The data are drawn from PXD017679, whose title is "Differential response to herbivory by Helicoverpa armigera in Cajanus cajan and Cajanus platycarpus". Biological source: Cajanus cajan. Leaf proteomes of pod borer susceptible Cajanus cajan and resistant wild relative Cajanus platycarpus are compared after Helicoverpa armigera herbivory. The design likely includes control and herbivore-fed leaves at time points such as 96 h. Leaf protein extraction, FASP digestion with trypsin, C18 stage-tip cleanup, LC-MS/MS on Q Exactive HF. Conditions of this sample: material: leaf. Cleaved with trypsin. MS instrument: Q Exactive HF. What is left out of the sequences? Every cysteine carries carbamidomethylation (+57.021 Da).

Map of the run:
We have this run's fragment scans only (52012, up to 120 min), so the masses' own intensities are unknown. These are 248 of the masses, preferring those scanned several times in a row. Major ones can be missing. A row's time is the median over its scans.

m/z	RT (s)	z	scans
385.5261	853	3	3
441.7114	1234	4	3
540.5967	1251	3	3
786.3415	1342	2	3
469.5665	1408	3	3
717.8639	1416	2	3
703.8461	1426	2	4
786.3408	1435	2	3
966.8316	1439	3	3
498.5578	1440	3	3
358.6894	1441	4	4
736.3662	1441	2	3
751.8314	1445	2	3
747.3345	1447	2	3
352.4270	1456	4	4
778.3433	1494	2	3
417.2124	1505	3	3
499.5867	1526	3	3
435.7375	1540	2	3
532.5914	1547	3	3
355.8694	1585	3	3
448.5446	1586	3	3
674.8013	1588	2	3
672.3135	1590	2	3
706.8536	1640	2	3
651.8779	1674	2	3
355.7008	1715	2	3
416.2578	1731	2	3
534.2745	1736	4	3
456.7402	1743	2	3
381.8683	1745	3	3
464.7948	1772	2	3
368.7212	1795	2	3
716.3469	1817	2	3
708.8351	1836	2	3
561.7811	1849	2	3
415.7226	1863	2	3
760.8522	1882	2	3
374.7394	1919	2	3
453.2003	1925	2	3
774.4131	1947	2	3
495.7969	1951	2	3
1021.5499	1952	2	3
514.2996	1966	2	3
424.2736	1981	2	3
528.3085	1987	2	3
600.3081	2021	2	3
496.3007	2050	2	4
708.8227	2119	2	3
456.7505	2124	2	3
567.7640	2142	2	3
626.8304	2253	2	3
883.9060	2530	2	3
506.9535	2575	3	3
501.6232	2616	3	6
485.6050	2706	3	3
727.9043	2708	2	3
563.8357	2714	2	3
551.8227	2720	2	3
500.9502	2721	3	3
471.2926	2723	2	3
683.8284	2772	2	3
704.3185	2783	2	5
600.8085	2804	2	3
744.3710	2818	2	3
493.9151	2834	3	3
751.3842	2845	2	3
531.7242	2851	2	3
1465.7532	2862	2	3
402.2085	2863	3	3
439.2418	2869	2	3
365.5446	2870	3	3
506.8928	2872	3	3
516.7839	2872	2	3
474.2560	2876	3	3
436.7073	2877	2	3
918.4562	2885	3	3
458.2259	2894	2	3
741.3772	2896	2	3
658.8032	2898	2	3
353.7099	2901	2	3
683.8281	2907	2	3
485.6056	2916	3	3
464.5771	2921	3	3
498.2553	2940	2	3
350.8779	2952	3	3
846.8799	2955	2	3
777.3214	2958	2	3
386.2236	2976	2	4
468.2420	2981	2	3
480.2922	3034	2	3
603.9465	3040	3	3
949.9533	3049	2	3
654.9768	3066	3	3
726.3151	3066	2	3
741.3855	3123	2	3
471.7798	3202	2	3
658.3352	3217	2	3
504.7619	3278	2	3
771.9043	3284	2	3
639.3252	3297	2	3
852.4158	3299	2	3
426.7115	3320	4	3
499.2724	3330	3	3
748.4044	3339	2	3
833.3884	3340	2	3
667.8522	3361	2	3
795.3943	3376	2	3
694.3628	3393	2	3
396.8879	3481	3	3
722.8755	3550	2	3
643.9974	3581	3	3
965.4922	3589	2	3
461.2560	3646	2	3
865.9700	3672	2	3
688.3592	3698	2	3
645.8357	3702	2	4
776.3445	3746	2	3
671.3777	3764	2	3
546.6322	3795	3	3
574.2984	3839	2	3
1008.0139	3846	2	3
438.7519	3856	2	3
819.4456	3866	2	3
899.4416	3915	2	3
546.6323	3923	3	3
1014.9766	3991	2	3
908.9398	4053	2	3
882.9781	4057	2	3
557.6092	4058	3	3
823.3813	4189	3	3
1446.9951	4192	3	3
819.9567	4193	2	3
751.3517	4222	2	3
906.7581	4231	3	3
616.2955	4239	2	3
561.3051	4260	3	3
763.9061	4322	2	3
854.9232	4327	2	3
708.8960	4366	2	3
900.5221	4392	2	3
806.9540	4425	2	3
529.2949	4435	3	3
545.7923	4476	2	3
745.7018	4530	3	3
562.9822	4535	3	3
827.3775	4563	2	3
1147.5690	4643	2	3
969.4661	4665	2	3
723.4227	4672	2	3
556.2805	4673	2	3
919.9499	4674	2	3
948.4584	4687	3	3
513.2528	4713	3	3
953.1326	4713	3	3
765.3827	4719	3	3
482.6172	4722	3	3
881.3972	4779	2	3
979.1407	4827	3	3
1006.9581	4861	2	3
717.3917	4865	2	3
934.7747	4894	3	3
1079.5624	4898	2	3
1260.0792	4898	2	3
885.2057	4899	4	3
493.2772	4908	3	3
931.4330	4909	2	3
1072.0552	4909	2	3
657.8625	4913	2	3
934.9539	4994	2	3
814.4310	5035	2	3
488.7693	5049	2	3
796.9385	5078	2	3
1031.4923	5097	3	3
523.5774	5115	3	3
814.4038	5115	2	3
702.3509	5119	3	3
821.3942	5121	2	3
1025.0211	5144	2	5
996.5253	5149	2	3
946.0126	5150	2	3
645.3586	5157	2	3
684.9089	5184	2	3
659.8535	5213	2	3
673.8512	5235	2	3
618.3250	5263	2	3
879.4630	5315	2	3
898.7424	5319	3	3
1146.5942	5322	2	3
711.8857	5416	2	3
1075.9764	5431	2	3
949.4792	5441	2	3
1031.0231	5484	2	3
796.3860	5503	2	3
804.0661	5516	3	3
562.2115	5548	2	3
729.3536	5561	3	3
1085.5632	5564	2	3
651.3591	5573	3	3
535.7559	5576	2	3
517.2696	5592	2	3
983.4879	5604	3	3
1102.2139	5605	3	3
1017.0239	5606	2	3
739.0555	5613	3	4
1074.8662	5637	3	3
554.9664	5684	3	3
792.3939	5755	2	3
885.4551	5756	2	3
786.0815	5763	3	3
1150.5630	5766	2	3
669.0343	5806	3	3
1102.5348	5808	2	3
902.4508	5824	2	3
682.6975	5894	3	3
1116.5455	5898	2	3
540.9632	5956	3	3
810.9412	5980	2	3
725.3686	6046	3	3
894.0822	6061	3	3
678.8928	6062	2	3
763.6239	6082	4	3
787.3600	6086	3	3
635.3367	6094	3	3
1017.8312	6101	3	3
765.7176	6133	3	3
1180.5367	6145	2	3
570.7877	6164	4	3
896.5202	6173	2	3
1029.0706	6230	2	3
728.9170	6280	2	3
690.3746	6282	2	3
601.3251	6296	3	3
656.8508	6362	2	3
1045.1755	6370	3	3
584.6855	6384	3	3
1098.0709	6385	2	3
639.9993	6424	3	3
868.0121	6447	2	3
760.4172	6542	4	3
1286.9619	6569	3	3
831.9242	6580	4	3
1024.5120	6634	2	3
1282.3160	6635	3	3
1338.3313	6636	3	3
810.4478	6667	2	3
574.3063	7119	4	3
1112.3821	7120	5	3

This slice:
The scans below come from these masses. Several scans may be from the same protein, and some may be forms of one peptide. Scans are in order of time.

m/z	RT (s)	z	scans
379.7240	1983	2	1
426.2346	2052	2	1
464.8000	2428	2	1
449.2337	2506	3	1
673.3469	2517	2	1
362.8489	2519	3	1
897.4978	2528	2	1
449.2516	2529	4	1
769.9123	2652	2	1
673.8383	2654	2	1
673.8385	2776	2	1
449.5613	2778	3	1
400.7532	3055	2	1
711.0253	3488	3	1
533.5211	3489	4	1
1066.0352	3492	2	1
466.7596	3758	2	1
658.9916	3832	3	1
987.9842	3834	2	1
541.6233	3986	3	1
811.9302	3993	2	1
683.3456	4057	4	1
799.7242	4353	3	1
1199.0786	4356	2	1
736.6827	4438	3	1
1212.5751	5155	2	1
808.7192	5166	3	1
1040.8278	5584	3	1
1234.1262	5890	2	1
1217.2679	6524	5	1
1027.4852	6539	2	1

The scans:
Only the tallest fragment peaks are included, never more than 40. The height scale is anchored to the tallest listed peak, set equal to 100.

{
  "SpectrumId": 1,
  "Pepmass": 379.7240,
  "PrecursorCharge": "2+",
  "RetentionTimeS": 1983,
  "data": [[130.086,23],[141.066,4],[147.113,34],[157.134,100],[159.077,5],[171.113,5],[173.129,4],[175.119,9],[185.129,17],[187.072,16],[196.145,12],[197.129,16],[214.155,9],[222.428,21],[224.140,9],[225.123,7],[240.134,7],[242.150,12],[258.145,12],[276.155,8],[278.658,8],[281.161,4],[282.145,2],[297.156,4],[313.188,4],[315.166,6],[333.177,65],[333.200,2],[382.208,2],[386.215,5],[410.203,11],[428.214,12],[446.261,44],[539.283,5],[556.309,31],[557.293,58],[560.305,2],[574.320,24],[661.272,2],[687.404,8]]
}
Explained peaks: 130.086: y1-NH3, 147.113: y1, 157.134: a2, 159.077: int. GE-CO, 171.113: int. IG, 185.129: b2, 187.072: int. GE, 214.155: int. LQ-CO, 242.150: int. LQ, 258.145: y2-H2O, 276.155: y2, 278.658: y5-H2O^2+, 313.188: b3, 315.166: y3-H2O, 333.177: y3, 428.214: int. QIGE, 446.261: y4, 556.309: y5-H2O, 557.293: y5-NH3, 574.320: y5, 687.404: y6
Interpretation: ALQIGEK
ID confidence: probable, 95%
Competing matches: none

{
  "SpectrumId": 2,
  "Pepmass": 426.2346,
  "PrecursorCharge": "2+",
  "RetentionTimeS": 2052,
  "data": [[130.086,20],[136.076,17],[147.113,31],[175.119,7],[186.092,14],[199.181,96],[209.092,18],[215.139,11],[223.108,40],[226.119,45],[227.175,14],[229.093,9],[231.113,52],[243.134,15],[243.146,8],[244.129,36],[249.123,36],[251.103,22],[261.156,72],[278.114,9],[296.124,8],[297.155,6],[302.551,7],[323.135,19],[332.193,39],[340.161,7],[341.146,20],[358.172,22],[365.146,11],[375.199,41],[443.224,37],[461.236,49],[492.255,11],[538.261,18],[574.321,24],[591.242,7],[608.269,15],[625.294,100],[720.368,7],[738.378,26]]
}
Explained peaks: 130.086: y1-NH3, 136.076: immonium Y, 147.113: y1, 199.181: a2, 223.108: int. SY-CO, 227.175: b2, 229.093: int. NN, 243.146: y2-H2O, 244.129: y2-NH3, 251.103: int. SY, 261.156: y2, 278.114: int. YN, 358.172: y3-NH3, 365.146: int. SYN, 375.199: y3, 538.261: y4, 608.269: y5-NH3, 625.294: y5, 720.368: y6-H2O, 738.378: y6
Interpretation: LLSYNNK
ID confidence: secure, 99%
Competing matches: none

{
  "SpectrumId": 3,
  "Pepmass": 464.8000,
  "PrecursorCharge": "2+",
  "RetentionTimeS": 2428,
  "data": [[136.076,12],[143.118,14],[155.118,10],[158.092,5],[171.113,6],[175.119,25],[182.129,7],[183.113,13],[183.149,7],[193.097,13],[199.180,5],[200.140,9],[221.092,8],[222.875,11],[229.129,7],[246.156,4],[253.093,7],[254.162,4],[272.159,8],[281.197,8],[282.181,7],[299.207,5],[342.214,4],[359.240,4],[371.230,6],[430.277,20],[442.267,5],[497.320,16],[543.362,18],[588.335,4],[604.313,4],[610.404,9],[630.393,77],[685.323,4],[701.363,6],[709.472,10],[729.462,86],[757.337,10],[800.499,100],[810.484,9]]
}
Explained peaks: 143.118: int. AV-CO, 158.092: y1-NH3, 171.113: int. AV, 175.119: y1, 182.129: b2-H2O, 183.113: b2-NH3, 200.140: b2, 229.129: y2-NH3, 246.156: y2, 272.159: int. SLA, 281.197: b3-H2O, 282.181: b3-NH3, 299.207: b3, 342.214: y3-NH3, 359.240: y3, 371.230: int. AVSL, 430.277: y4, 543.362: y5, 630.393: y6, 729.462: y7, 800.499: y8
Interpretation: KAVSLAIAR
ID confidence: secure, 99%
Competing matches: none

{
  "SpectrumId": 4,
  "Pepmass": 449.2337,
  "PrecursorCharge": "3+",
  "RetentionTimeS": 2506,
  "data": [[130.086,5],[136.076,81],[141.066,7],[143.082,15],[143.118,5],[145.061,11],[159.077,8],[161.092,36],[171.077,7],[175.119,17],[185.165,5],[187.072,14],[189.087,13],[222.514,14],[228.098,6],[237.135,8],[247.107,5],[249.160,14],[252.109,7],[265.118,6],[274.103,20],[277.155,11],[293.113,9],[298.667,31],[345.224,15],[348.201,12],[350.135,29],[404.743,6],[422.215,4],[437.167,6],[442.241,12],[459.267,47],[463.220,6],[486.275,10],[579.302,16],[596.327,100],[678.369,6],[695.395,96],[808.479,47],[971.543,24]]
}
Explained peaks: 136.076: immonium Y, 145.061: int. SG, 159.077: int. GE-CO, 161.092: a2, 171.077: b2-H2O, 175.119: y1, 187.072: int. GE, 189.087: b2, 228.098: b3-H2O, 237.135: int. VH, 249.160: int. YL-CO, 252.109: int. HN, 265.118: int. EY-CO, 274.103: int. SGE, 277.155: int. YL, 293.113: int. EY, 298.667: y5^2+, 345.224: y3, 348.201: y6^2+, 350.135: int. GEY, 404.743: y7^2+, 422.215: int. HNGI, 437.167: int. SGEY, 442.241: y4-NH3, 459.267: y4, 463.220: int. GEYL, 486.275: y8^2+, 579.302: y10^2+, 596.327: y5, 678.369: y6-NH3, 695.395: y6, 808.479: y7, 971.543: y8
Interpretation: TSGEYLVHNGIR
ID confidence: secure, 99%
Competing matches: none

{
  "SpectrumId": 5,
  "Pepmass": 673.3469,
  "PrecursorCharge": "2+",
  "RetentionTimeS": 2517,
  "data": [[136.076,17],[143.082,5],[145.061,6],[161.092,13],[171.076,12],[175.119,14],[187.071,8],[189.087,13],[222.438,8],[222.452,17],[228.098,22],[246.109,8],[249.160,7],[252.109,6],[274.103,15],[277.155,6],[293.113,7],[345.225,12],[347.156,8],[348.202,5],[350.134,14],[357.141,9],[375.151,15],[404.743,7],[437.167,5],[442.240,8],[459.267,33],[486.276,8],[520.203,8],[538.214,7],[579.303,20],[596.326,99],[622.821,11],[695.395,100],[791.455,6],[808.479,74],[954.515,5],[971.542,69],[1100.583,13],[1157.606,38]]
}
Same neutral mass as scan 4, at another charge and at about the same time. Recurring here: that scan's y5, y6, y6^2+, y7, y7^2+, y8, y8^2+ and y10^2+.
Explained peaks: 136.076: immonium Y, 145.061: int. SG, 161.092: a2, 171.076: b2-H2O, 175.119: y1, 187.071: int. GE, 189.087: b2, 228.098: b3-H2O, 246.109: b3, 249.160: int. YL-CO, 252.109: int. HN, 274.103: int. SGE, 277.155: int. YL, 293.113: int. EY, 345.225: y3, 347.156: a4, 348.202: y6^2+, 350.134: int. GEY, 357.141: b4-H2O, 375.151: b4, 404.743: y7^2+, 437.167: int. SGEY, 442.240: y4-NH3, 459.267: y4, 486.276: y8^2+, 520.203: b5-H2O, 538.214: b5, 579.303: y10^2+, 596.326: y5, 622.821: y11^2+, 695.395: y6, 791.455: y7-NH3, 808.479: y7, 954.515: y8-NH3, 971.542: y8, 1100.583: y9, 1157.606: y10
Interpretation: TSGEYLVHNGIR
ID confidence: secure, 99%
Competing matches: none

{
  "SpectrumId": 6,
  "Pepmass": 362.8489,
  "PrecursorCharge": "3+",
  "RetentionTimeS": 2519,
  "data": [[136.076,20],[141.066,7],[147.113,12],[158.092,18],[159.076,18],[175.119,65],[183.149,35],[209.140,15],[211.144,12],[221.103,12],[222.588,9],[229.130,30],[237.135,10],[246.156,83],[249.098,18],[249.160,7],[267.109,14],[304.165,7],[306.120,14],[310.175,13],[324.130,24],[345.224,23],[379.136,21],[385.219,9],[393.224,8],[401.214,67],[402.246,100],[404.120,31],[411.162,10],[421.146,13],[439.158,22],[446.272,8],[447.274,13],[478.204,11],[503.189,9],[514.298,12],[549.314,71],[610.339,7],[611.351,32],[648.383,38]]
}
Explained peaks: 158.092: y1-NH3, 175.119: y1, 209.140: int. HV-CO, 229.130: y2-NH3, 237.135: int. HV, 246.156: y2, 249.098: int. EH-H2O, 267.109: int. EH, 304.165: int. VFG, 306.120: int. GEH-H2O, 324.130: int. GEH, 345.224: y3, 385.219: y4-NH3, 393.224: y7^2+, 402.246: y4, 411.162: a4, 421.146: b4-H2O, 439.158: b4, 549.314: y5, 648.383: y6
Interpretation: DGEHVFGVAR
ID confidence: secure, 99%
Competing matches: none

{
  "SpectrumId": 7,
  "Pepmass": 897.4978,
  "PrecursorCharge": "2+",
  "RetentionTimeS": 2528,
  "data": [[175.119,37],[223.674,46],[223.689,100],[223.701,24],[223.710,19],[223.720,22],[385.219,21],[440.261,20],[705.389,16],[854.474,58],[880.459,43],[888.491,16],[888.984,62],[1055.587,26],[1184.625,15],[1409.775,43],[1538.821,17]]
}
Explained peaks: 175.119: y1, 385.219: b3, 705.389: y13^2+, 888.491: precursor-H2O^2+, 888.984: precursor-NH3^2+, 1055.587: y10, 1184.625: y11, 1409.775: y13, 1538.821: y14
Interpretation: VREPKEENVTLGPAVR
ID confidence: probable, 90%
Competing matches: none

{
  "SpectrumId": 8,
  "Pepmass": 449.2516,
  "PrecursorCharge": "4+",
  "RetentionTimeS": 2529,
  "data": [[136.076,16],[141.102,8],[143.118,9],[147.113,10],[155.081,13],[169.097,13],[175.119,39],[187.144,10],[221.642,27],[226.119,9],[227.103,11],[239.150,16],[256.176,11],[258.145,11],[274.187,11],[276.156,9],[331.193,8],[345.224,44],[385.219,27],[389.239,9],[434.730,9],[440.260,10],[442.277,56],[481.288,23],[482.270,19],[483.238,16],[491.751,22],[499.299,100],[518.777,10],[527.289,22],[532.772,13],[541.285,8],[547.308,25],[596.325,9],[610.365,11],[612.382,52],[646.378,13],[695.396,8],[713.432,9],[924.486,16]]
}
Explained peaks: 141.102: int. PA-CO, 155.081: int. GP, 169.097: int. PA, 175.119: y1, 221.642: y4^2+, 226.119: int. GPA, 227.103: int. EP, 239.150: b2-NH3, 256.176: b2, 258.145: int. KE, 274.187: y2, 345.224: y3, 385.219: b3, 434.730: b7^2+, 442.277: y4, 482.270: b4, 483.238: b8-NH3^2+, 491.751: b8^2+, 499.299: y5, 532.772: b9-NH3^2+, 541.285: b9^2+, 610.365: b5, 612.382: y6, 713.432: y7
Interpretation: VREPKEENVTLGPAVR
ID confidence: secure, 99%
Competing matches: none

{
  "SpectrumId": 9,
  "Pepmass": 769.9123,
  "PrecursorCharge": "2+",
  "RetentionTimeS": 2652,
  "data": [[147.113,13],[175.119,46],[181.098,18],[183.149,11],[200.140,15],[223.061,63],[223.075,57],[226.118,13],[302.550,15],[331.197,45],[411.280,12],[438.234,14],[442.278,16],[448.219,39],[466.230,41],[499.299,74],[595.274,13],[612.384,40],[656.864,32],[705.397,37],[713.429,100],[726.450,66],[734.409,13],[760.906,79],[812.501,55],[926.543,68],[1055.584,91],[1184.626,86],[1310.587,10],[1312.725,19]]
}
Relative to scan 8, this peptide measures about 255.17 Da lighter. Shared peaks include that scan's y1, y4, y5, y6 and y7.
Explained peaks: 175.119: y1, 226.118: int. GPA, 442.278: y4, 466.230: b4-H2O, 499.299: y5, 595.274: b5-H2O, 612.384: y6, 656.864: y12^2+, 705.397: y13^2+, 713.429: y7, 760.906: precursor-H2O^2+, 812.501: y8, 926.543: y9, 1055.584: y10, 1184.626: y11, 1312.725: y12
Interpretation: EPKEENVTLGPAVR
ID confidence: secure, 99%
Competing matches: none

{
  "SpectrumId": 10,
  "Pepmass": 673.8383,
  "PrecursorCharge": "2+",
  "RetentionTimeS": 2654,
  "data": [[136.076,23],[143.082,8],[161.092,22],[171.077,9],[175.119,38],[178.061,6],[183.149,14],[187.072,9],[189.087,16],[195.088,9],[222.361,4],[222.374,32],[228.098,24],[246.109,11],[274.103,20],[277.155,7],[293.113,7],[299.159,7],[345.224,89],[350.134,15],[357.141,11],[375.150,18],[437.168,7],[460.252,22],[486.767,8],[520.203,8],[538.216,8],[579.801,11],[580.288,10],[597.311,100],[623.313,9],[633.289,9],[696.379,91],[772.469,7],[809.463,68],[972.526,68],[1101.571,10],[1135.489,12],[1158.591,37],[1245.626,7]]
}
Relative to scan 4, the neutral mass is about 0.98 Da heavier. Shared peaks include scan 4's b2, y1 and y3. Moved by the same mass: scan 4's y4 to 460.252, y5 to 597.311, y6 to 696.379, y7 to 809.463, y8 to 972.526.
Explained peaks: 136.076: immonium Y, 161.092: a2, 171.077: b2-H2O, 175.119: y1, 187.072: int. GE, 189.087: b2, 228.098: b3-H2O, 246.109: b3, 274.103: int. SGE, 277.155: int. YL, 293.113: int. EY, 345.224: y3, 350.134: int. GEY, 357.141: b4-H2O, 375.150: b4, 437.168: int. SGEY, 460.252: y4, 486.767: y8^2+, 520.203: b5-H2O, 538.216: b5, 579.801: y10^2+, 580.288: y5-NH3, 597.311: y5, 623.313: y11^2+, 633.289: b6-H2O, 696.379: y6, 809.463: y7, 972.526: y8, 1101.571: y9, 1158.591: y10, 1245.626: y11
Interpretation: TSGEYLVHN(+0.98)GIR
ID confidence: secure, 99%
Competing matches: none

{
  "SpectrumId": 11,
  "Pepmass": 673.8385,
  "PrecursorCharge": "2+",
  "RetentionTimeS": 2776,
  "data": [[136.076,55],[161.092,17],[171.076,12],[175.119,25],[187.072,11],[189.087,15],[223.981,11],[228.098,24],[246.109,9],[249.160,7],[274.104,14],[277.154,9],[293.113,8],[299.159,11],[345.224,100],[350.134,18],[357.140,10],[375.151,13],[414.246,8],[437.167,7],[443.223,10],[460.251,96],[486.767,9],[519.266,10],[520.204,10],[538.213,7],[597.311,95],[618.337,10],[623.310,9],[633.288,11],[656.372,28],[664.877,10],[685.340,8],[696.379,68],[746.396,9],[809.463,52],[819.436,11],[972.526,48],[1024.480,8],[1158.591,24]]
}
The same precursor as scan 10, but 2 min later. Recurring here: scan 10's y4, y5, y6, y7, y8, y8^2+, y10 and y11^2+.
Explained peaks: 136.076: immonium Y, 161.092: a2, 171.076: b2-H2O, 175.119: y1, 187.072: int. GE, 189.087: b2, 228.098: b3-H2O, 246.109: b3, 249.160: int. YL-CO, 274.104: int. SGE, 277.154: int. YL, 293.113: int. EY, 345.224: y3, 350.134: int. GEY, 357.140: b4-H2O, 375.151: b4, 437.167: int. SGEY, 443.223: y4-NH3, 460.251: y4, 486.767: y8^2+, 520.204: b5-H2O, 538.213: b5, 597.311: y5, 623.310: y11^2+, 633.288: b6-H2O, 696.379: y6, 809.463: y7, 972.526: y8, 1158.591: y10
Interpretation: TSGEYLVHN(+0.98)GIR
ID confidence: secure, 99%
Competing matches: none

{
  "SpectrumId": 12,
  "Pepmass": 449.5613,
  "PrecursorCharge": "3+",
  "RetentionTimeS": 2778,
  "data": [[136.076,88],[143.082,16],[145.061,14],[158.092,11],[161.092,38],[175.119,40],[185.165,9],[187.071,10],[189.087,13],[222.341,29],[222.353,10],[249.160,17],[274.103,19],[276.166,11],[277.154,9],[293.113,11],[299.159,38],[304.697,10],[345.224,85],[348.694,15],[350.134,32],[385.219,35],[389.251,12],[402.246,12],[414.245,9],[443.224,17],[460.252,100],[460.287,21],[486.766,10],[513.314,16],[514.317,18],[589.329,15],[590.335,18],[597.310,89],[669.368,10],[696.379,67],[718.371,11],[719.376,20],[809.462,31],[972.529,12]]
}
Same neutral mass as scan 10, at another charge, but 2 min later. Recurring here: scan 10's y1, y3, y4, y5, y6, y7, y8 and y8^2+.
Explained peaks: 136.076: immonium Y, 145.061: int. SG, 158.092: y1-NH3, 161.092: a2, 175.119: y1, 187.071: int. GE, 189.087: b2, 249.160: int. YL-CO, 274.103: int. SGE, 277.154: int. YL, 293.113: int. EY, 299.159: y5^2+, 345.224: y3, 348.694: y6^2+, 350.134: int. GEY, 443.224: y4-NH3, 460.252: y4, 486.766: y8^2+, 597.310: y5, 696.379: y6, 809.462: y7, 972.529: y8
Interpretation: TSGEYLVHN(+0.98)GIR
ID confidence: secure, 99%
Competing matches: none

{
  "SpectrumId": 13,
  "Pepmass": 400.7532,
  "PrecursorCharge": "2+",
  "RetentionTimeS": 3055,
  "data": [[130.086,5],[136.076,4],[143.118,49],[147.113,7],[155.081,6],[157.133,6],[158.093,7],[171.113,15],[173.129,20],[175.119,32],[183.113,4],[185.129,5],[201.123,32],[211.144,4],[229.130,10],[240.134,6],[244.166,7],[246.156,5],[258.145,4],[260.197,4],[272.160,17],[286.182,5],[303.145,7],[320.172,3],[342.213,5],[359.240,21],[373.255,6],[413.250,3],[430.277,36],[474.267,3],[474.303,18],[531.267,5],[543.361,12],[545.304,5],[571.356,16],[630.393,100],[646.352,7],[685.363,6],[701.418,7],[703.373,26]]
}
Compared with scan 3, the neutral mass is about 128.09 Da lighter. Shared peaks include scan 3's y1, y2, y3, y4, y5 and y6. Moved by the same mass: scan 3's b3 to 171.113 (b2 here).
Explained peaks: 143.118: a2, 157.133: int. LA-CO, 158.093: y1-NH3, 171.113: b2, 173.129: int. SL-CO, 175.119: y1, 183.113: int. SL-H2O, 185.129: int. LA, 201.123: int. SL, 229.130: y2-NH3, 240.134: b3-H2O, 246.156: y2, 258.145: b3, 272.160: int. SLA, 342.213: y3-NH3, 359.240: y3, 413.250: y4-NH3, 430.277: y4, 543.361: y5, 630.393: y6
Interpretation: AVSLAIAR
ID confidence: secure, 98%
Competing matches: none

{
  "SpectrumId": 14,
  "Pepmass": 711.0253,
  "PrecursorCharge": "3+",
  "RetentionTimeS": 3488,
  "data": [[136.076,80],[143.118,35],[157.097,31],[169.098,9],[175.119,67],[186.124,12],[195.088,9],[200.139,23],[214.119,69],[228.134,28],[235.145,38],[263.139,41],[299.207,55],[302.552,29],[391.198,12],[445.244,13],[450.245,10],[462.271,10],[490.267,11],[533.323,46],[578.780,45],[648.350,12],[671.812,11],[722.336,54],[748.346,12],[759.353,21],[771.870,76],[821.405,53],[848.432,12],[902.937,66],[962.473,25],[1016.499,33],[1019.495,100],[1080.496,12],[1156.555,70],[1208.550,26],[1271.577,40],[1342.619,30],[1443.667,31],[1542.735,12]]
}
Explained peaks: 136.076: immonium Y, 157.097: b2, 175.119: y1, 186.124: a3, 195.088: int. HG, 214.119: b3, 228.134: int. GGI, 235.145: int. YV-CO, 263.139: int. YV, 391.198: int. GGIY, 462.271: a5, 490.267: b5, 533.323: y4, 578.780: y10^2+, 648.350: y5, 671.812: y12^2+, 722.336: y13^2+, 771.870: y14^2+, 821.405: y15^2+, 848.432: y7, 902.937: y16^2+, 962.473: y8, 1016.499: y19^2+, 1019.495: y9, 1156.555: y10, 1271.577: y11, 1342.619: y12, 1443.667: y13, 1542.735: y14
Interpretation: VGGIYVVTADHGNAEDMVKR
ID confidence: secure, 99%
Competing matches: none

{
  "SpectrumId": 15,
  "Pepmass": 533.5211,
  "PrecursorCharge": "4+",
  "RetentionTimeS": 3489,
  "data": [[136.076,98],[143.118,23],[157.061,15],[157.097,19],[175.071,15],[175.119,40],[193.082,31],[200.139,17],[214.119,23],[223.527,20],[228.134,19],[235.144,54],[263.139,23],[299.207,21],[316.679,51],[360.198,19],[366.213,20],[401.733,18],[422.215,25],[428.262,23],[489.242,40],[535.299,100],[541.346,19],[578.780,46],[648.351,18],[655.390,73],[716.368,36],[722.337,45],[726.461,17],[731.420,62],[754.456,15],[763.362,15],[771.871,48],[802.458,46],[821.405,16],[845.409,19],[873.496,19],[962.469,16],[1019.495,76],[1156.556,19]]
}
Same neutral mass as scan 14, at another charge and at about the same time. Shared peaks include that scan's y5, y8, y9, y10, y10^2+, y13^2+, y14^2+ and y15^2+.
Explained peaks: 136.076: immonium Y, 157.097: b2, 175.119: y1, 214.119: b3, 228.134: int. GGI, 578.780: y10^2+, 648.351: y5, 722.337: y13^2+, 763.362: y14-NH3^2+, 771.871: y14^2+, 821.405: y15^2+, 962.469: y8, 1019.495: y9, 1156.556: y10
Interpretation: VGGIYVVTADHGNAEDMVKR
ID confidence: secure, 99%
Competing matches: none
Likely also present: RLASINVENIEANR [z=3] - 360.198: y3, 428.262: b4, 489.242: y4, 541.346: b5, 655.390: b6, 716.368: y6, 754.456: b7, 845.409: y7

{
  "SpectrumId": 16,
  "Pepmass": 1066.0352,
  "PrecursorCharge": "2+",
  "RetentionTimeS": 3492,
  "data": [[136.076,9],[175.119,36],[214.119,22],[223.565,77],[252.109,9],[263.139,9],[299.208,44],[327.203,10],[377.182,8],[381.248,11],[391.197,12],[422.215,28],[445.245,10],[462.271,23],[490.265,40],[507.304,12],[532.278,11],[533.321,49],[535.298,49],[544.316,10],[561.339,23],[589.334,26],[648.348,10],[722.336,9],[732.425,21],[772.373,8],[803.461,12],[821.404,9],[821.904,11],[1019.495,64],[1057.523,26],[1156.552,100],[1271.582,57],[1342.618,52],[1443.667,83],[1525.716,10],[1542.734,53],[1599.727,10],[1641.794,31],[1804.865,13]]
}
Same neutral mass as scan 15, in a different charge state and at about the same time. Recurring here: scan 15's b3, y1, y5, y9, y10, y13^2+ and y15^2+.
Explained peaks: 136.076: immonium Y, 175.119: y1, 214.119: b3, 263.139: int. YV, 299.208: a4, 327.203: b4, 391.197: int. GGIY, 462.271: a5, 490.265: b5, 533.321: y4, 561.339: a6, 589.334: b6, 648.348: y5, 722.336: y13^2+, 821.404: y15^2+, 821.904: y15^2+ iso1, 1019.495: y9, 1057.523: precursor-NH3^2+, 1156.552: y10, 1271.582: y11, 1342.618: y12, 1443.667: y13, 1525.716: y14-NH3, 1542.734: y14, 1641.794: y15, 1804.865: y16
Interpretation: VGGIYVVTADHGNAEDMVKR
ID confidence: secure, 99%
Competing matches: none

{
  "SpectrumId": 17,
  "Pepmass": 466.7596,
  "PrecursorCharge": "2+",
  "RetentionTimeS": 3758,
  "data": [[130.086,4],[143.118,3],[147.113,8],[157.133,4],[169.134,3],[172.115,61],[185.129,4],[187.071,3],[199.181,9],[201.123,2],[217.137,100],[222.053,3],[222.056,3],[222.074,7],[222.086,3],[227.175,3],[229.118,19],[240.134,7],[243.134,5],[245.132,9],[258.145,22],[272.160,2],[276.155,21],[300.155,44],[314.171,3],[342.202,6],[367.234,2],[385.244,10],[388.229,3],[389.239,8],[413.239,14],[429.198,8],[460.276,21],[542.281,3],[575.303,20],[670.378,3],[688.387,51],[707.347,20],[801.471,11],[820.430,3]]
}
Explained peaks: 130.086: y1-NH3, 147.113: y1, 157.133: int. AI-CO, 185.129: int. AI, 187.071: int. DA, 199.181: int. II-CO, 201.123: int. ID-CO, 217.137: a2, 227.175: int. II, 229.118: int. ID, 243.134: int. IE, 245.132: b2, 258.145: y2-H2O, 276.155: y2, 300.155: int. IDA, 314.171: int. AIE, 342.202: int. IID, 389.239: y3, 413.239: int. IIDA, 429.198: int. DAIE, 460.276: y4, 575.303: y5, 670.378: y6-H2O, 688.387: y6, 801.471: y7
Interpretation: MIIDAIEK
ID confidence: secure, 99%
Competing matches: none

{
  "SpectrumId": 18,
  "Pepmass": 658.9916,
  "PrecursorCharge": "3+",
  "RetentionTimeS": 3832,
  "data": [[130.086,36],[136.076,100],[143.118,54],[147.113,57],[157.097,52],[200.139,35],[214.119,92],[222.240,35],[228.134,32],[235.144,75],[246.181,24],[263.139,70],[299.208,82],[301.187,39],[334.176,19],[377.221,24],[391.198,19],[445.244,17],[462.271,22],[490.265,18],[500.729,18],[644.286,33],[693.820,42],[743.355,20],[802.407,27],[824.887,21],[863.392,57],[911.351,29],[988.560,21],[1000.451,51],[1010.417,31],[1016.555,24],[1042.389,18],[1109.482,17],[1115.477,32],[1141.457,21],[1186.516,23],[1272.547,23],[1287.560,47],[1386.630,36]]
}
Compared with scan 14, this peptide measures about 156.10 Da lighter. Recurring here: that scan's b2, b3 and b5. Moved by the same mass, divided by the ion's charge: scan 14's y4 to 377.221 (y3 here), y9 to 863.392 (y8 here), y10 to 1000.451 (y9 here), y10^2+ to 500.729 (y9^2+ here), y11 to 1115.477 (y10 here).
Explained peaks: 130.086: y1-NH3, 136.076: immonium Y, 147.113: y1, 157.097: b2, 214.119: b3, 228.134: int. GGI, 235.144: int. YV-CO, 246.181: y2, 263.139: int. YV, 334.176: int. GIY, 377.221: y3, 391.198: int. GGIY, 462.271: a5, 490.265: b5, 500.729: y9^2+, 644.286: y12^2+, 693.820: y13^2+, 743.355: y14^2+, 824.887: y15^2+, 863.392: y8, 1000.451: y9, 1115.477: y10, 1186.516: y11, 1287.560: y12, 1386.630: y13
Interpretation: VGGIYVVTADHGNAEDMVK
ID confidence: secure, 99%
Competing matches: none

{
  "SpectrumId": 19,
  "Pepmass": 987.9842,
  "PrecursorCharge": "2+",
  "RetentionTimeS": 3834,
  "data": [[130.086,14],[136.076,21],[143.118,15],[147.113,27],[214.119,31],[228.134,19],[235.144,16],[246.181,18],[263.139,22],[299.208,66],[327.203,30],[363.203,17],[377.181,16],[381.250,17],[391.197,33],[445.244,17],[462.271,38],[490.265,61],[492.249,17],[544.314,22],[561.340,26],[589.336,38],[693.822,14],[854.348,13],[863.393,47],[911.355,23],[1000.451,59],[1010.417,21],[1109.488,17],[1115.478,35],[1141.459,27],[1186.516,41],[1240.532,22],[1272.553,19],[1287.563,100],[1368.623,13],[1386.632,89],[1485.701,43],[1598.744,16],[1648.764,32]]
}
The same neutral mass as scan 18, at another charge and at about the same time. The peaks in common include scan 18's y2, y8, y9, y10, y11, y12, y13 and y13^2+.
Explained peaks: 130.086: y1-NH3, 136.076: immonium Y, 147.113: y1, 214.119: b3, 228.134: int. GGI, 235.144: int. YV-CO, 246.181: y2, 263.139: int. YV, 299.208: a4, 327.203: b4, 391.197: int. GGIY, 462.271: a5, 490.265: b5, 492.249: y4, 561.340: a6, 589.336: b6, 693.822: y13^2+, 863.393: y8, 1000.451: y9, 1115.478: y10, 1186.516: y11, 1287.563: y12, 1368.623: y13-H2O, 1386.632: y13, 1485.701: y14, 1598.744: b16, 1648.764: y15
Interpretation: VGGIYVVTADHGNAEDMVK
ID confidence: secure, 99%
Competing matches: none

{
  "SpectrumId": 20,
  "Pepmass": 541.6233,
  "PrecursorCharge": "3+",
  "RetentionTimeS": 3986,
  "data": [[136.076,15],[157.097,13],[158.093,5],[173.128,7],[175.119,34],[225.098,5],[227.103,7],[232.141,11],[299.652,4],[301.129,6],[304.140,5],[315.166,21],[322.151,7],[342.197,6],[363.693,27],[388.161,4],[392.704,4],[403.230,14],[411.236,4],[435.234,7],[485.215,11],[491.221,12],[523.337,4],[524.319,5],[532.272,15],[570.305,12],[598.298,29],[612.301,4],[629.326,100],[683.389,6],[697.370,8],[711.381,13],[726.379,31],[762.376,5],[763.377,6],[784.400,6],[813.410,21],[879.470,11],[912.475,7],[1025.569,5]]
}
Explained peaks: 136.076: immonium Y, 158.093: y1-NH3, 175.119: y1, 225.098: int. SH, 227.103: int. PE, 299.652: b5^2+, 301.129: int. HY, 304.140: int. PSH-H2O, 315.166: y5^2+, 322.151: int. PSH, 363.693: y6^2+, 388.161: int. SHY, 403.230: y3, 435.234: b4, 485.215: int. PSHY, 532.272: y4, 570.305: a5, 598.298: b5, 612.301: y5-NH3, 629.326: y5, 683.389: a6, 697.370: int. PSHYLV, 711.381: b6, 726.379: y6, 813.410: y7, 879.470: b8-H2O, 912.475: y8, 1025.569: y9
Interpretation: LPSHYLVSPPEIDR
ID confidence: secure, 99%
Competing matches: none

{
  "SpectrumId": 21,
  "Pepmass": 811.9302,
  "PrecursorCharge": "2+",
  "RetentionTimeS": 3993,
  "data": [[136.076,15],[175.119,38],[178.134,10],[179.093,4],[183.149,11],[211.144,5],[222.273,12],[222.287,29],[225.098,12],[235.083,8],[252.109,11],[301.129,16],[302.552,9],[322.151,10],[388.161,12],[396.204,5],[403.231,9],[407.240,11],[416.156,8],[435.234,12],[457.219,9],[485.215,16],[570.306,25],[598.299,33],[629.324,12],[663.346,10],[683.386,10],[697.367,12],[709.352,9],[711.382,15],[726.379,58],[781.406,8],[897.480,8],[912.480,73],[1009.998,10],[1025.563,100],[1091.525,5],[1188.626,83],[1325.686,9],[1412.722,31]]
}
Same neutral mass as scan 20, at another charge and at about the same time. Shared peaks include scan 20's b5, b6, y1, y3, y5, y6, y8 and y9.
Explained peaks: 136.076: immonium Y, 175.119: y1, 183.149: a2, 211.144: b2, 225.098: int. SH, 301.129: int. HY, 322.151: int. PSH, 388.161: int. SHY, 403.231: y3, 407.240: a4, 435.234: b4, 485.215: int. PSHY, 570.306: a5, 598.299: b5, 629.324: y5, 663.346: y11^2+, 683.386: a6, 697.367: int. PSHYLV, 709.352: y6-NH3, 711.382: b6, 726.379: y6, 897.480: b8, 912.480: y8, 1025.563: y9, 1188.626: y10, 1325.686: y11, 1412.722: y12
Interpretation: LPSHYLVSPPEIDR
ID confidence: secure, 99%
Competing matches: none

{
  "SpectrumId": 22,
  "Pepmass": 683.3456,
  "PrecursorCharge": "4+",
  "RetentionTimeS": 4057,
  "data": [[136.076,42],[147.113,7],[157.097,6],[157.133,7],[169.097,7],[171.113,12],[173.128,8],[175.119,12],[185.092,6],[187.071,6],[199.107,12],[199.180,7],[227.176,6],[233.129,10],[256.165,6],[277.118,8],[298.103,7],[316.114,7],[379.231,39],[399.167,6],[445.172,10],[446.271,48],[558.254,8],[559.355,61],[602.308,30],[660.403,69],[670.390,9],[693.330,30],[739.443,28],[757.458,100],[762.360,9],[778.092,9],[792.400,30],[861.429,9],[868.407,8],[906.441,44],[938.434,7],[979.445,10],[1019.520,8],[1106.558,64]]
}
Explained peaks: no ion series assigned
Interpretation: no peptide assigned
A peptide near this m/z would explain some peaks: YPSLNVQENFR [z=2] - 175.119: y1, 693.330: y5, 792.400: y6, 906.441: y7, 1019.520: y8, 1106.558: y9

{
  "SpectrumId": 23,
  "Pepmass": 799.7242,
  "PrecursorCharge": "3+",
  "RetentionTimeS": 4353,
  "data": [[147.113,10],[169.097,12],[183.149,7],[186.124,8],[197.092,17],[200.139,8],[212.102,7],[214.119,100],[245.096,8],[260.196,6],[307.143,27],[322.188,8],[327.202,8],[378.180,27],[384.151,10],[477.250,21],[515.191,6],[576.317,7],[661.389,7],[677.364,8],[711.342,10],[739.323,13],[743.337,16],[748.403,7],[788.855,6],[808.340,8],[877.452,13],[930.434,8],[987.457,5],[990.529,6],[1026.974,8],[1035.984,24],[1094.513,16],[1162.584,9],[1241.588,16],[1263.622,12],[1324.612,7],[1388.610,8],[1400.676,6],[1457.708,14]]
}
Explained peaks: 147.113: y1, 186.124: a2, 197.092: b2-NH3, 212.102: int. PN, 214.119: b2, 307.143: y2, 327.202: b3, 378.180: y3, 384.151: int. PNGD, 477.250: y4, 515.191: int. PNGDM, 576.317: y5, 677.364: y6, 748.403: y7, 877.452: y8, 930.434: y18^2+, 987.457: y19^2+, 990.529: y9, 1026.974: y20-H2O^2+, 1035.984: y20^2+, 1162.584: y11, 1263.622: y12, 1400.676: y13, 1457.708: y14
Interpretation: VNLPNGDMVGHTGDIEATVVACK
ID confidence: secure, 99%
Competing matches: none
Likely also present: LPM(+15.99)FGCTDSSQVLK [z=2] - 260.196: y2, 661.389: y6, 1094.513: y10, 1241.588: y11, 1388.610: y12

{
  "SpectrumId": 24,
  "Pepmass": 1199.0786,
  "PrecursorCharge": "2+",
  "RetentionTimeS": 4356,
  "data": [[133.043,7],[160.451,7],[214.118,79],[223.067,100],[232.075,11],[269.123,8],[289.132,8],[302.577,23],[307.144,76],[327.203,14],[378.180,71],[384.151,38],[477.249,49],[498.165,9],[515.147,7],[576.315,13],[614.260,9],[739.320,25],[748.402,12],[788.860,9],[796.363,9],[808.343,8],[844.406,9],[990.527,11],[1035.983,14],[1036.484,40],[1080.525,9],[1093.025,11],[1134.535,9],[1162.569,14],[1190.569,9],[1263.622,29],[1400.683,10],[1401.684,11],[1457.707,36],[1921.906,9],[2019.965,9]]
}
The same neutral mass as scan 23, in a different charge state and at about the same time. Recurring here: that scan's y5, y7, y9, y11, y12, y13, y14 and y20^2+.
Explained peaks: 133.043: immonium C(cam), 214.118: b2, 232.075: int. AC, 269.123: int. PNG, 289.132: y2-H2O, 307.144: y2, 327.203: b3, 378.180: y3, 384.151: int. PNGD, 477.249: y4, 576.315: y5, 614.260: int. PNGDMV, 748.402: y7, 844.406: y16^2+, 990.527: y9, 1035.983: y20^2+, 1134.535: b11, 1162.569: y11, 1190.569: precursor-NH3^2+, 1263.622: y12, 1400.683: y13, 1401.684: y13 iso1, 1457.707: y14, 2019.965: b20
Interpretation: VNLPNGDMVGHTGDIEATVVACK
ID confidence: secure, 99%
Competing matches: none

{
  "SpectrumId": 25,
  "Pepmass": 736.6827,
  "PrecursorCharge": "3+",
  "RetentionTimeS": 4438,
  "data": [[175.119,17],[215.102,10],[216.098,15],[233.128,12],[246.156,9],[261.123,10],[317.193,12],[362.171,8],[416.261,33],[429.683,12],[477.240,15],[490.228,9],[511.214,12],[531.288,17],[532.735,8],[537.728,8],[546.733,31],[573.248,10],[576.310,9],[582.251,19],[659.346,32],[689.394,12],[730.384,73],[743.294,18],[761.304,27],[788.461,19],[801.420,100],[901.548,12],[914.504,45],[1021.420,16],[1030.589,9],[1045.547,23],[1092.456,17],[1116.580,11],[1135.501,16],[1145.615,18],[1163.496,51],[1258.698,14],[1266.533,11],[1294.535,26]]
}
Explained peaks: 175.119: y1, 215.102: int. DV, 233.128: int. PY-CO, 246.156: y2, 261.123: int. PY, 317.193: y3, 416.261: y4, 429.683: b8^2+, 511.214: b9^2+, 531.288: y5, 537.728: b10-H2O^2+, 546.733: b10^2+, 573.248: b11-H2O^2+, 582.251: b11^2+, 659.346: y6, 730.384: y7, 743.294: b7-H2O, 761.304: b7, 801.420: y8, 914.504: y9, 1021.420: b9, 1045.547: y10, 1092.456: b10, 1116.580: y11, 1135.501: a11, 1163.496: b11, 1266.533: a12, 1294.535: b12
Interpretation: ADRDESSPYAAMLAAQDVAAR
ID confidence: secure, 99%
Competing matches: none

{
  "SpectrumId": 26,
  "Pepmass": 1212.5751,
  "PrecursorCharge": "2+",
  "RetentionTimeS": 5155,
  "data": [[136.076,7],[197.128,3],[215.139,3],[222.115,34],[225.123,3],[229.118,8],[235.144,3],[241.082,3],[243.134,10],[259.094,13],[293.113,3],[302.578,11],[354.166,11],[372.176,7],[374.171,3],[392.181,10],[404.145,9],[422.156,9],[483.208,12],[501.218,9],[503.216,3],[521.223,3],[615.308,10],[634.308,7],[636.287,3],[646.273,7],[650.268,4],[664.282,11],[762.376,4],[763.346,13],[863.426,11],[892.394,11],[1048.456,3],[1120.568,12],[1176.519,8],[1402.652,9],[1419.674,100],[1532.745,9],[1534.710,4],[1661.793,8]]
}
Explained peaks: 136.076: immonium Y, 215.139: a2, 225.123: b2-H2O, 229.118: int. VE, 241.082: int. EQ(+0.98)-H2O, 243.134: b2, 259.094: int. EQ(+0.98), 293.113: int. Q(+0.98)Y, 354.166: b3-H2O, 372.176: b3, 392.181: int. Q(+0.98)YV, 404.145: int. EQ(+0.98)Y-H2O, 422.156: int. EQ(+0.98)Y, 483.208: b4-H2O, 501.218: b4, 521.223: int. EQ(+0.98)YV, 615.308: y5, 636.287: a5, 646.273: b5-H2O, 664.282: b5, 762.376: y6, 763.346: b6, 863.426: y7, 892.394: b7, 1120.568: y10, 1402.652: y13-NH3, 1419.674: y13, 1532.745: y14, 1661.793: y15
Interpretation: ELEQ(+0.98)YVEIPSDSGITFNEQPK
ID confidence: secure, 99%
Competing matches: none

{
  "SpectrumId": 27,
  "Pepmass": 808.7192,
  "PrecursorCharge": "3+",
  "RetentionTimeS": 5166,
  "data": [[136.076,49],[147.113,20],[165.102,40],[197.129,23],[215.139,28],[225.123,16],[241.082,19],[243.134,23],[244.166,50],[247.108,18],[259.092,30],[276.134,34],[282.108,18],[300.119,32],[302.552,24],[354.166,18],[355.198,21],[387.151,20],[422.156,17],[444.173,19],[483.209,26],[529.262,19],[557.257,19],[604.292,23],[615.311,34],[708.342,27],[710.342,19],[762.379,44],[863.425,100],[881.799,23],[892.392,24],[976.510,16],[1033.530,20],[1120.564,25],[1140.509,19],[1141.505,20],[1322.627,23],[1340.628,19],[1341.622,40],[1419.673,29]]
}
The same neutral mass as scan 26, in a different charge state and at about the same time. The peaks in common include that scan's b2, b7, y5, y6, y7, y10 and y13.
Explained peaks: 136.076: immonium Y, 147.113: y1, 215.139: a2, 225.123: b2-H2O, 241.082: int. EQ(+0.98)-H2O, 243.134: b2, 244.166: y2, 259.092: int. EQ(+0.98), 282.108: int. PSD-H2O, 300.119: int. PSD, 354.166: b3-H2O, 355.198: y3-NH3, 387.151: int. PSDS, 422.156: int. EQ(+0.98)Y, 444.173: int. PSDSG, 483.209: b4-H2O, 557.257: int. PSDSGI, 615.311: y5, 710.342: y13^2+, 762.379: y6, 863.425: y7, 892.392: b7, 976.510: y8, 1033.530: y9, 1120.564: y10, 1322.627: y12, 1419.673: y13
Interpretation: ELEQ(+0.98)YVEIPSDSGITFNEQPK
ID confidence: secure, 98%
Competing matches: none

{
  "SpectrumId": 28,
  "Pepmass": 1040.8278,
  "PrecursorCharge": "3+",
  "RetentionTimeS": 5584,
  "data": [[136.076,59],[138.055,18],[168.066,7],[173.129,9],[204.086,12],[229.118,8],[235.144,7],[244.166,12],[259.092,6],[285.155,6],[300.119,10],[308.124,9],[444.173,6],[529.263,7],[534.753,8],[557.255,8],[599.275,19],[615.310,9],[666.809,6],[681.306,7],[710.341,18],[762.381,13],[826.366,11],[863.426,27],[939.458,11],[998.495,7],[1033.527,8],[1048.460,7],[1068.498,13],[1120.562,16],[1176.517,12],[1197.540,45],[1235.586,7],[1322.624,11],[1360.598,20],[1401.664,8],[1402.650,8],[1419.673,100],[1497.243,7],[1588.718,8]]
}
Relative to scan 27, the neutral mass is about 696.33 Da heavier. Shared peaks include that scan's y5, y6, y7, y9, y10, y12, y13 and y13^2+. Shifted by that mass: that scan's b2 to 939.458 (b8 here), b7 to 1588.718 (b13 here).
Explained peaks: 136.076: immonium Y, 229.118: int. VE, 244.166: y2, 259.092: int. EQ(+0.98), 300.119: int. PSD, 308.124: b3, 444.173: int. PSDSG, 534.753: b9^2+, 557.255: int. PSDSGI, 599.275: b10^2+, 615.310: y5, 710.341: y13^2+, 762.381: y6, 826.366: b7, 863.426: y7, 939.458: b8, 1033.527: y9, 1068.498: b9, 1120.562: y10, 1197.540: b10, 1235.586: y11, 1322.624: y12, 1360.598: b11, 1401.664: y13-H2O, 1402.650: y13-NH3, 1419.673: y13, 1588.718: b13
Interpretation: SGYFNKELEQ(+0.98)YVEIPSDSGITFNEQPK
ID confidence: secure, 99%
Competing matches: none

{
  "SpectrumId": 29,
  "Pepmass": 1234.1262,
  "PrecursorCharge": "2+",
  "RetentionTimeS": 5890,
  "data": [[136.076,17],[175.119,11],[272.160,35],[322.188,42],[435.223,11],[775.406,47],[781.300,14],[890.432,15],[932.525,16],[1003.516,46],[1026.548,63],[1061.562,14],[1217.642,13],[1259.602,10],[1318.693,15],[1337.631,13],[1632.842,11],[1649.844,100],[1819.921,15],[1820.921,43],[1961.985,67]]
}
Explained peaks: no ion series assigned
Interpretation: unknown

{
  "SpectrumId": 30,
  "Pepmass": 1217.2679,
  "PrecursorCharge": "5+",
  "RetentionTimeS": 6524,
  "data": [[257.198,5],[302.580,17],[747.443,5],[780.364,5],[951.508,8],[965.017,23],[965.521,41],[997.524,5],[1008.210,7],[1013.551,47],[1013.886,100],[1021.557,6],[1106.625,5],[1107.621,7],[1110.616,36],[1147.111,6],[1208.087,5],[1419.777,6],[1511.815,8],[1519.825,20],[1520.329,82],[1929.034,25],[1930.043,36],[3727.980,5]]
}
Explained peaks: no ion series assigned
Interpretation: no reliable match

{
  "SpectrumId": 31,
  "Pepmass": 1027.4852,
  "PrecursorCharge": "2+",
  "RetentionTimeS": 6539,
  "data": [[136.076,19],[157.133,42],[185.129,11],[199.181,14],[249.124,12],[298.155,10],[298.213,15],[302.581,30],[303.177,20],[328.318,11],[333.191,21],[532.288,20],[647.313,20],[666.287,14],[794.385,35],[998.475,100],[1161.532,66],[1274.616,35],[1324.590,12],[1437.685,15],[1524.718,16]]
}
Explained peaks: 136.076: immonium Y, 157.133: a2, 185.129: b2, 333.191: y2, 532.288: y4, 647.313: y5, 794.385: y6, 998.475: y8, 1161.532: y9, 1274.616: y10, 1437.685: y11, 1524.718: y12
Interpretation: AIGGSGSSYLYGFFDQAWK
ID confidence: secure, 99%
Competing matches: none

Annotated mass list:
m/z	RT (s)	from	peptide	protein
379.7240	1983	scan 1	ALQIGEK	2,3-bisphosphoglycerate-independent phosphoglycerate mutase (A0A151RIP9)
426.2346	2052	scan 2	LLSYNNK	Proteasome subunit beta (A0A151TSU6)
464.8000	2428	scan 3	KAVSLAIAR	Proteasome subunit beta (A0A151TSU6)
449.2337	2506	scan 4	TSGEYLVHNGIR	2,3-bisphosphoglycerate-independent phosphoglycerate mutase (A0A151RIP9)
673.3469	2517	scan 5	TSGEYLVHNGIR	2,3-bisphosphoglycerate-independent phosphoglycerate mutase (A0A151RIP9)
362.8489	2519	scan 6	DGEHVFGVAR	40S ribosomal protein S14 (A0A151R590)
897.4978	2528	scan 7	VREPKEENVTLGPAVR	40S ribosomal protein S14 (A0A151R590)
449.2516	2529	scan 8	VREPKEENVTLGPAVR	40S ribosomal protein S14 (A0A151R590)
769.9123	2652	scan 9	EPKEENVTLGPAVR	40S ribosomal protein S14 (A0A151R590)
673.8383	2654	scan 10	TSGEYLVHN(+0.98)GIR	2,3-bisphosphoglycerate-independent phosphoglycerate mutase (A0A151RIP9)
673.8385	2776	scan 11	TSGEYLVHN(+0.98)GIR	2,3-bisphosphoglycerate-independent phosphoglycerate mutase (A0A151RIP9)
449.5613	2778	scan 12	TSGEYLVHN(+0.98)GIR	2,3-bisphosphoglycerate-independent phosphoglycerate mutase (A0A151RIP9)
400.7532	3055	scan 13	AVSLAIAR	Proteasome subunit beta (A0A151TSU6)
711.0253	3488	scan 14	VGGIYVVTADHGNAEDMVKR	2,3-bisphosphoglycerate-independent phosphoglycerate mutase (A0A151RIP9)
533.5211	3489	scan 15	VGGIYVVTADHGNAEDMVKR	2,3-bisphosphoglycerate-independent phosphoglycerate mutase (A0A151RIP9)
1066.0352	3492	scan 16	VGGIYVVTADHGNAEDMVKR	2,3-bisphosphoglycerate-independent phosphoglycerate mutase (A0A151RIP9)
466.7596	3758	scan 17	MIIDAIEK	2,3-bisphosphoglycerate-independent phosphoglycerate mutase (A0A151RIP9)
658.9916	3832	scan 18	VGGIYVVTADHGNAEDMVK	2,3-bisphosphoglycerate-independent phosphoglycerate mutase (A0A151RIP9)
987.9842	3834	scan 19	VGGIYVVTADHGNAEDMVK	2,3-bisphosphoglycerate-independent phosphoglycerate mutase (A0A151RIP9)
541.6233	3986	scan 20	LPSHYLVSPPEIDR	2,3-bisphosphoglycerate-independent phosphoglycerate mutase (A0A151RIP9)
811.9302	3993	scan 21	LPSHYLVSPPEIDR	2,3-bisphosphoglycerate-independent phosphoglycerate mutase (A0A151RIP9)
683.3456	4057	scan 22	no label	-
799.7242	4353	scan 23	VNLPNGDMVGHTGDIEATVVACK	2,3-bisphosphoglycerate-independent phosphoglycerate mutase (A0A151RIP9)
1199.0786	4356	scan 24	VNLPNGDMVGHTGDIEATVVACK	2,3-bisphosphoglycerate-independent phosphoglycerate mutase (A0A151RIP9)
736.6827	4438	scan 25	ADRDESSPYAAMLAAQDVAAR	40S ribosomal protein S14 (A0A151R590)
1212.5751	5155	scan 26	ELEQ(+0.98)YVEIPSDSGITFNEQPK	2,3-bisphosphoglycerate-independent phosphoglycerate mutase (A0A151RIP9)
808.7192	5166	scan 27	ELEQ(+0.98)YVEIPSDSGITFNEQPK	2,3-bisphosphoglycerate-independent phosphoglycerate mutase (A0A151RIP9)
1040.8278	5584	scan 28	SGYFNKELEQ(+0.98)YVEIPSDSGITFNEQPK	2,3-bisphosphoglycerate-independent phosphoglycerate mutase (A0A151RIP9)
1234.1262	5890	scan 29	no label	-
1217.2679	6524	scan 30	no label	-
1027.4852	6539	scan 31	AIGGSGSSYLYGFFDQAWK	Proteasome subunit beta (A0A151TSU6)

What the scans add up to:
- Scans 1, 4, 5, 10, 11, 12, 14, 15, 16, 17, 18, 19, 20, 21, 23, 24, 26, 27 and 28: 9 peptides of 2,3-bisphosphoglycerate-independent phosphoglycerate mutase (KK1_036212, A0A151RIP9). These scans cover residues 279-304, 326-352, 355-361, 376-398 and 406-433 of its 510 residues.
- Scans 2, 3, 13 and 31: 4 peptides of Proteasome subunit beta (KK1_009363, A0A151TSU6). These scans cover residues 99-105, 140-158 and 171-179 of its 232 residues.
- Scans 6, 7, 8, 9 and 25: 4 peptides of 40S ribosomal protein S14 (KK1_041059, A0A151R590). These scans cover residues 7-32 and 64-84 of its 151 residues.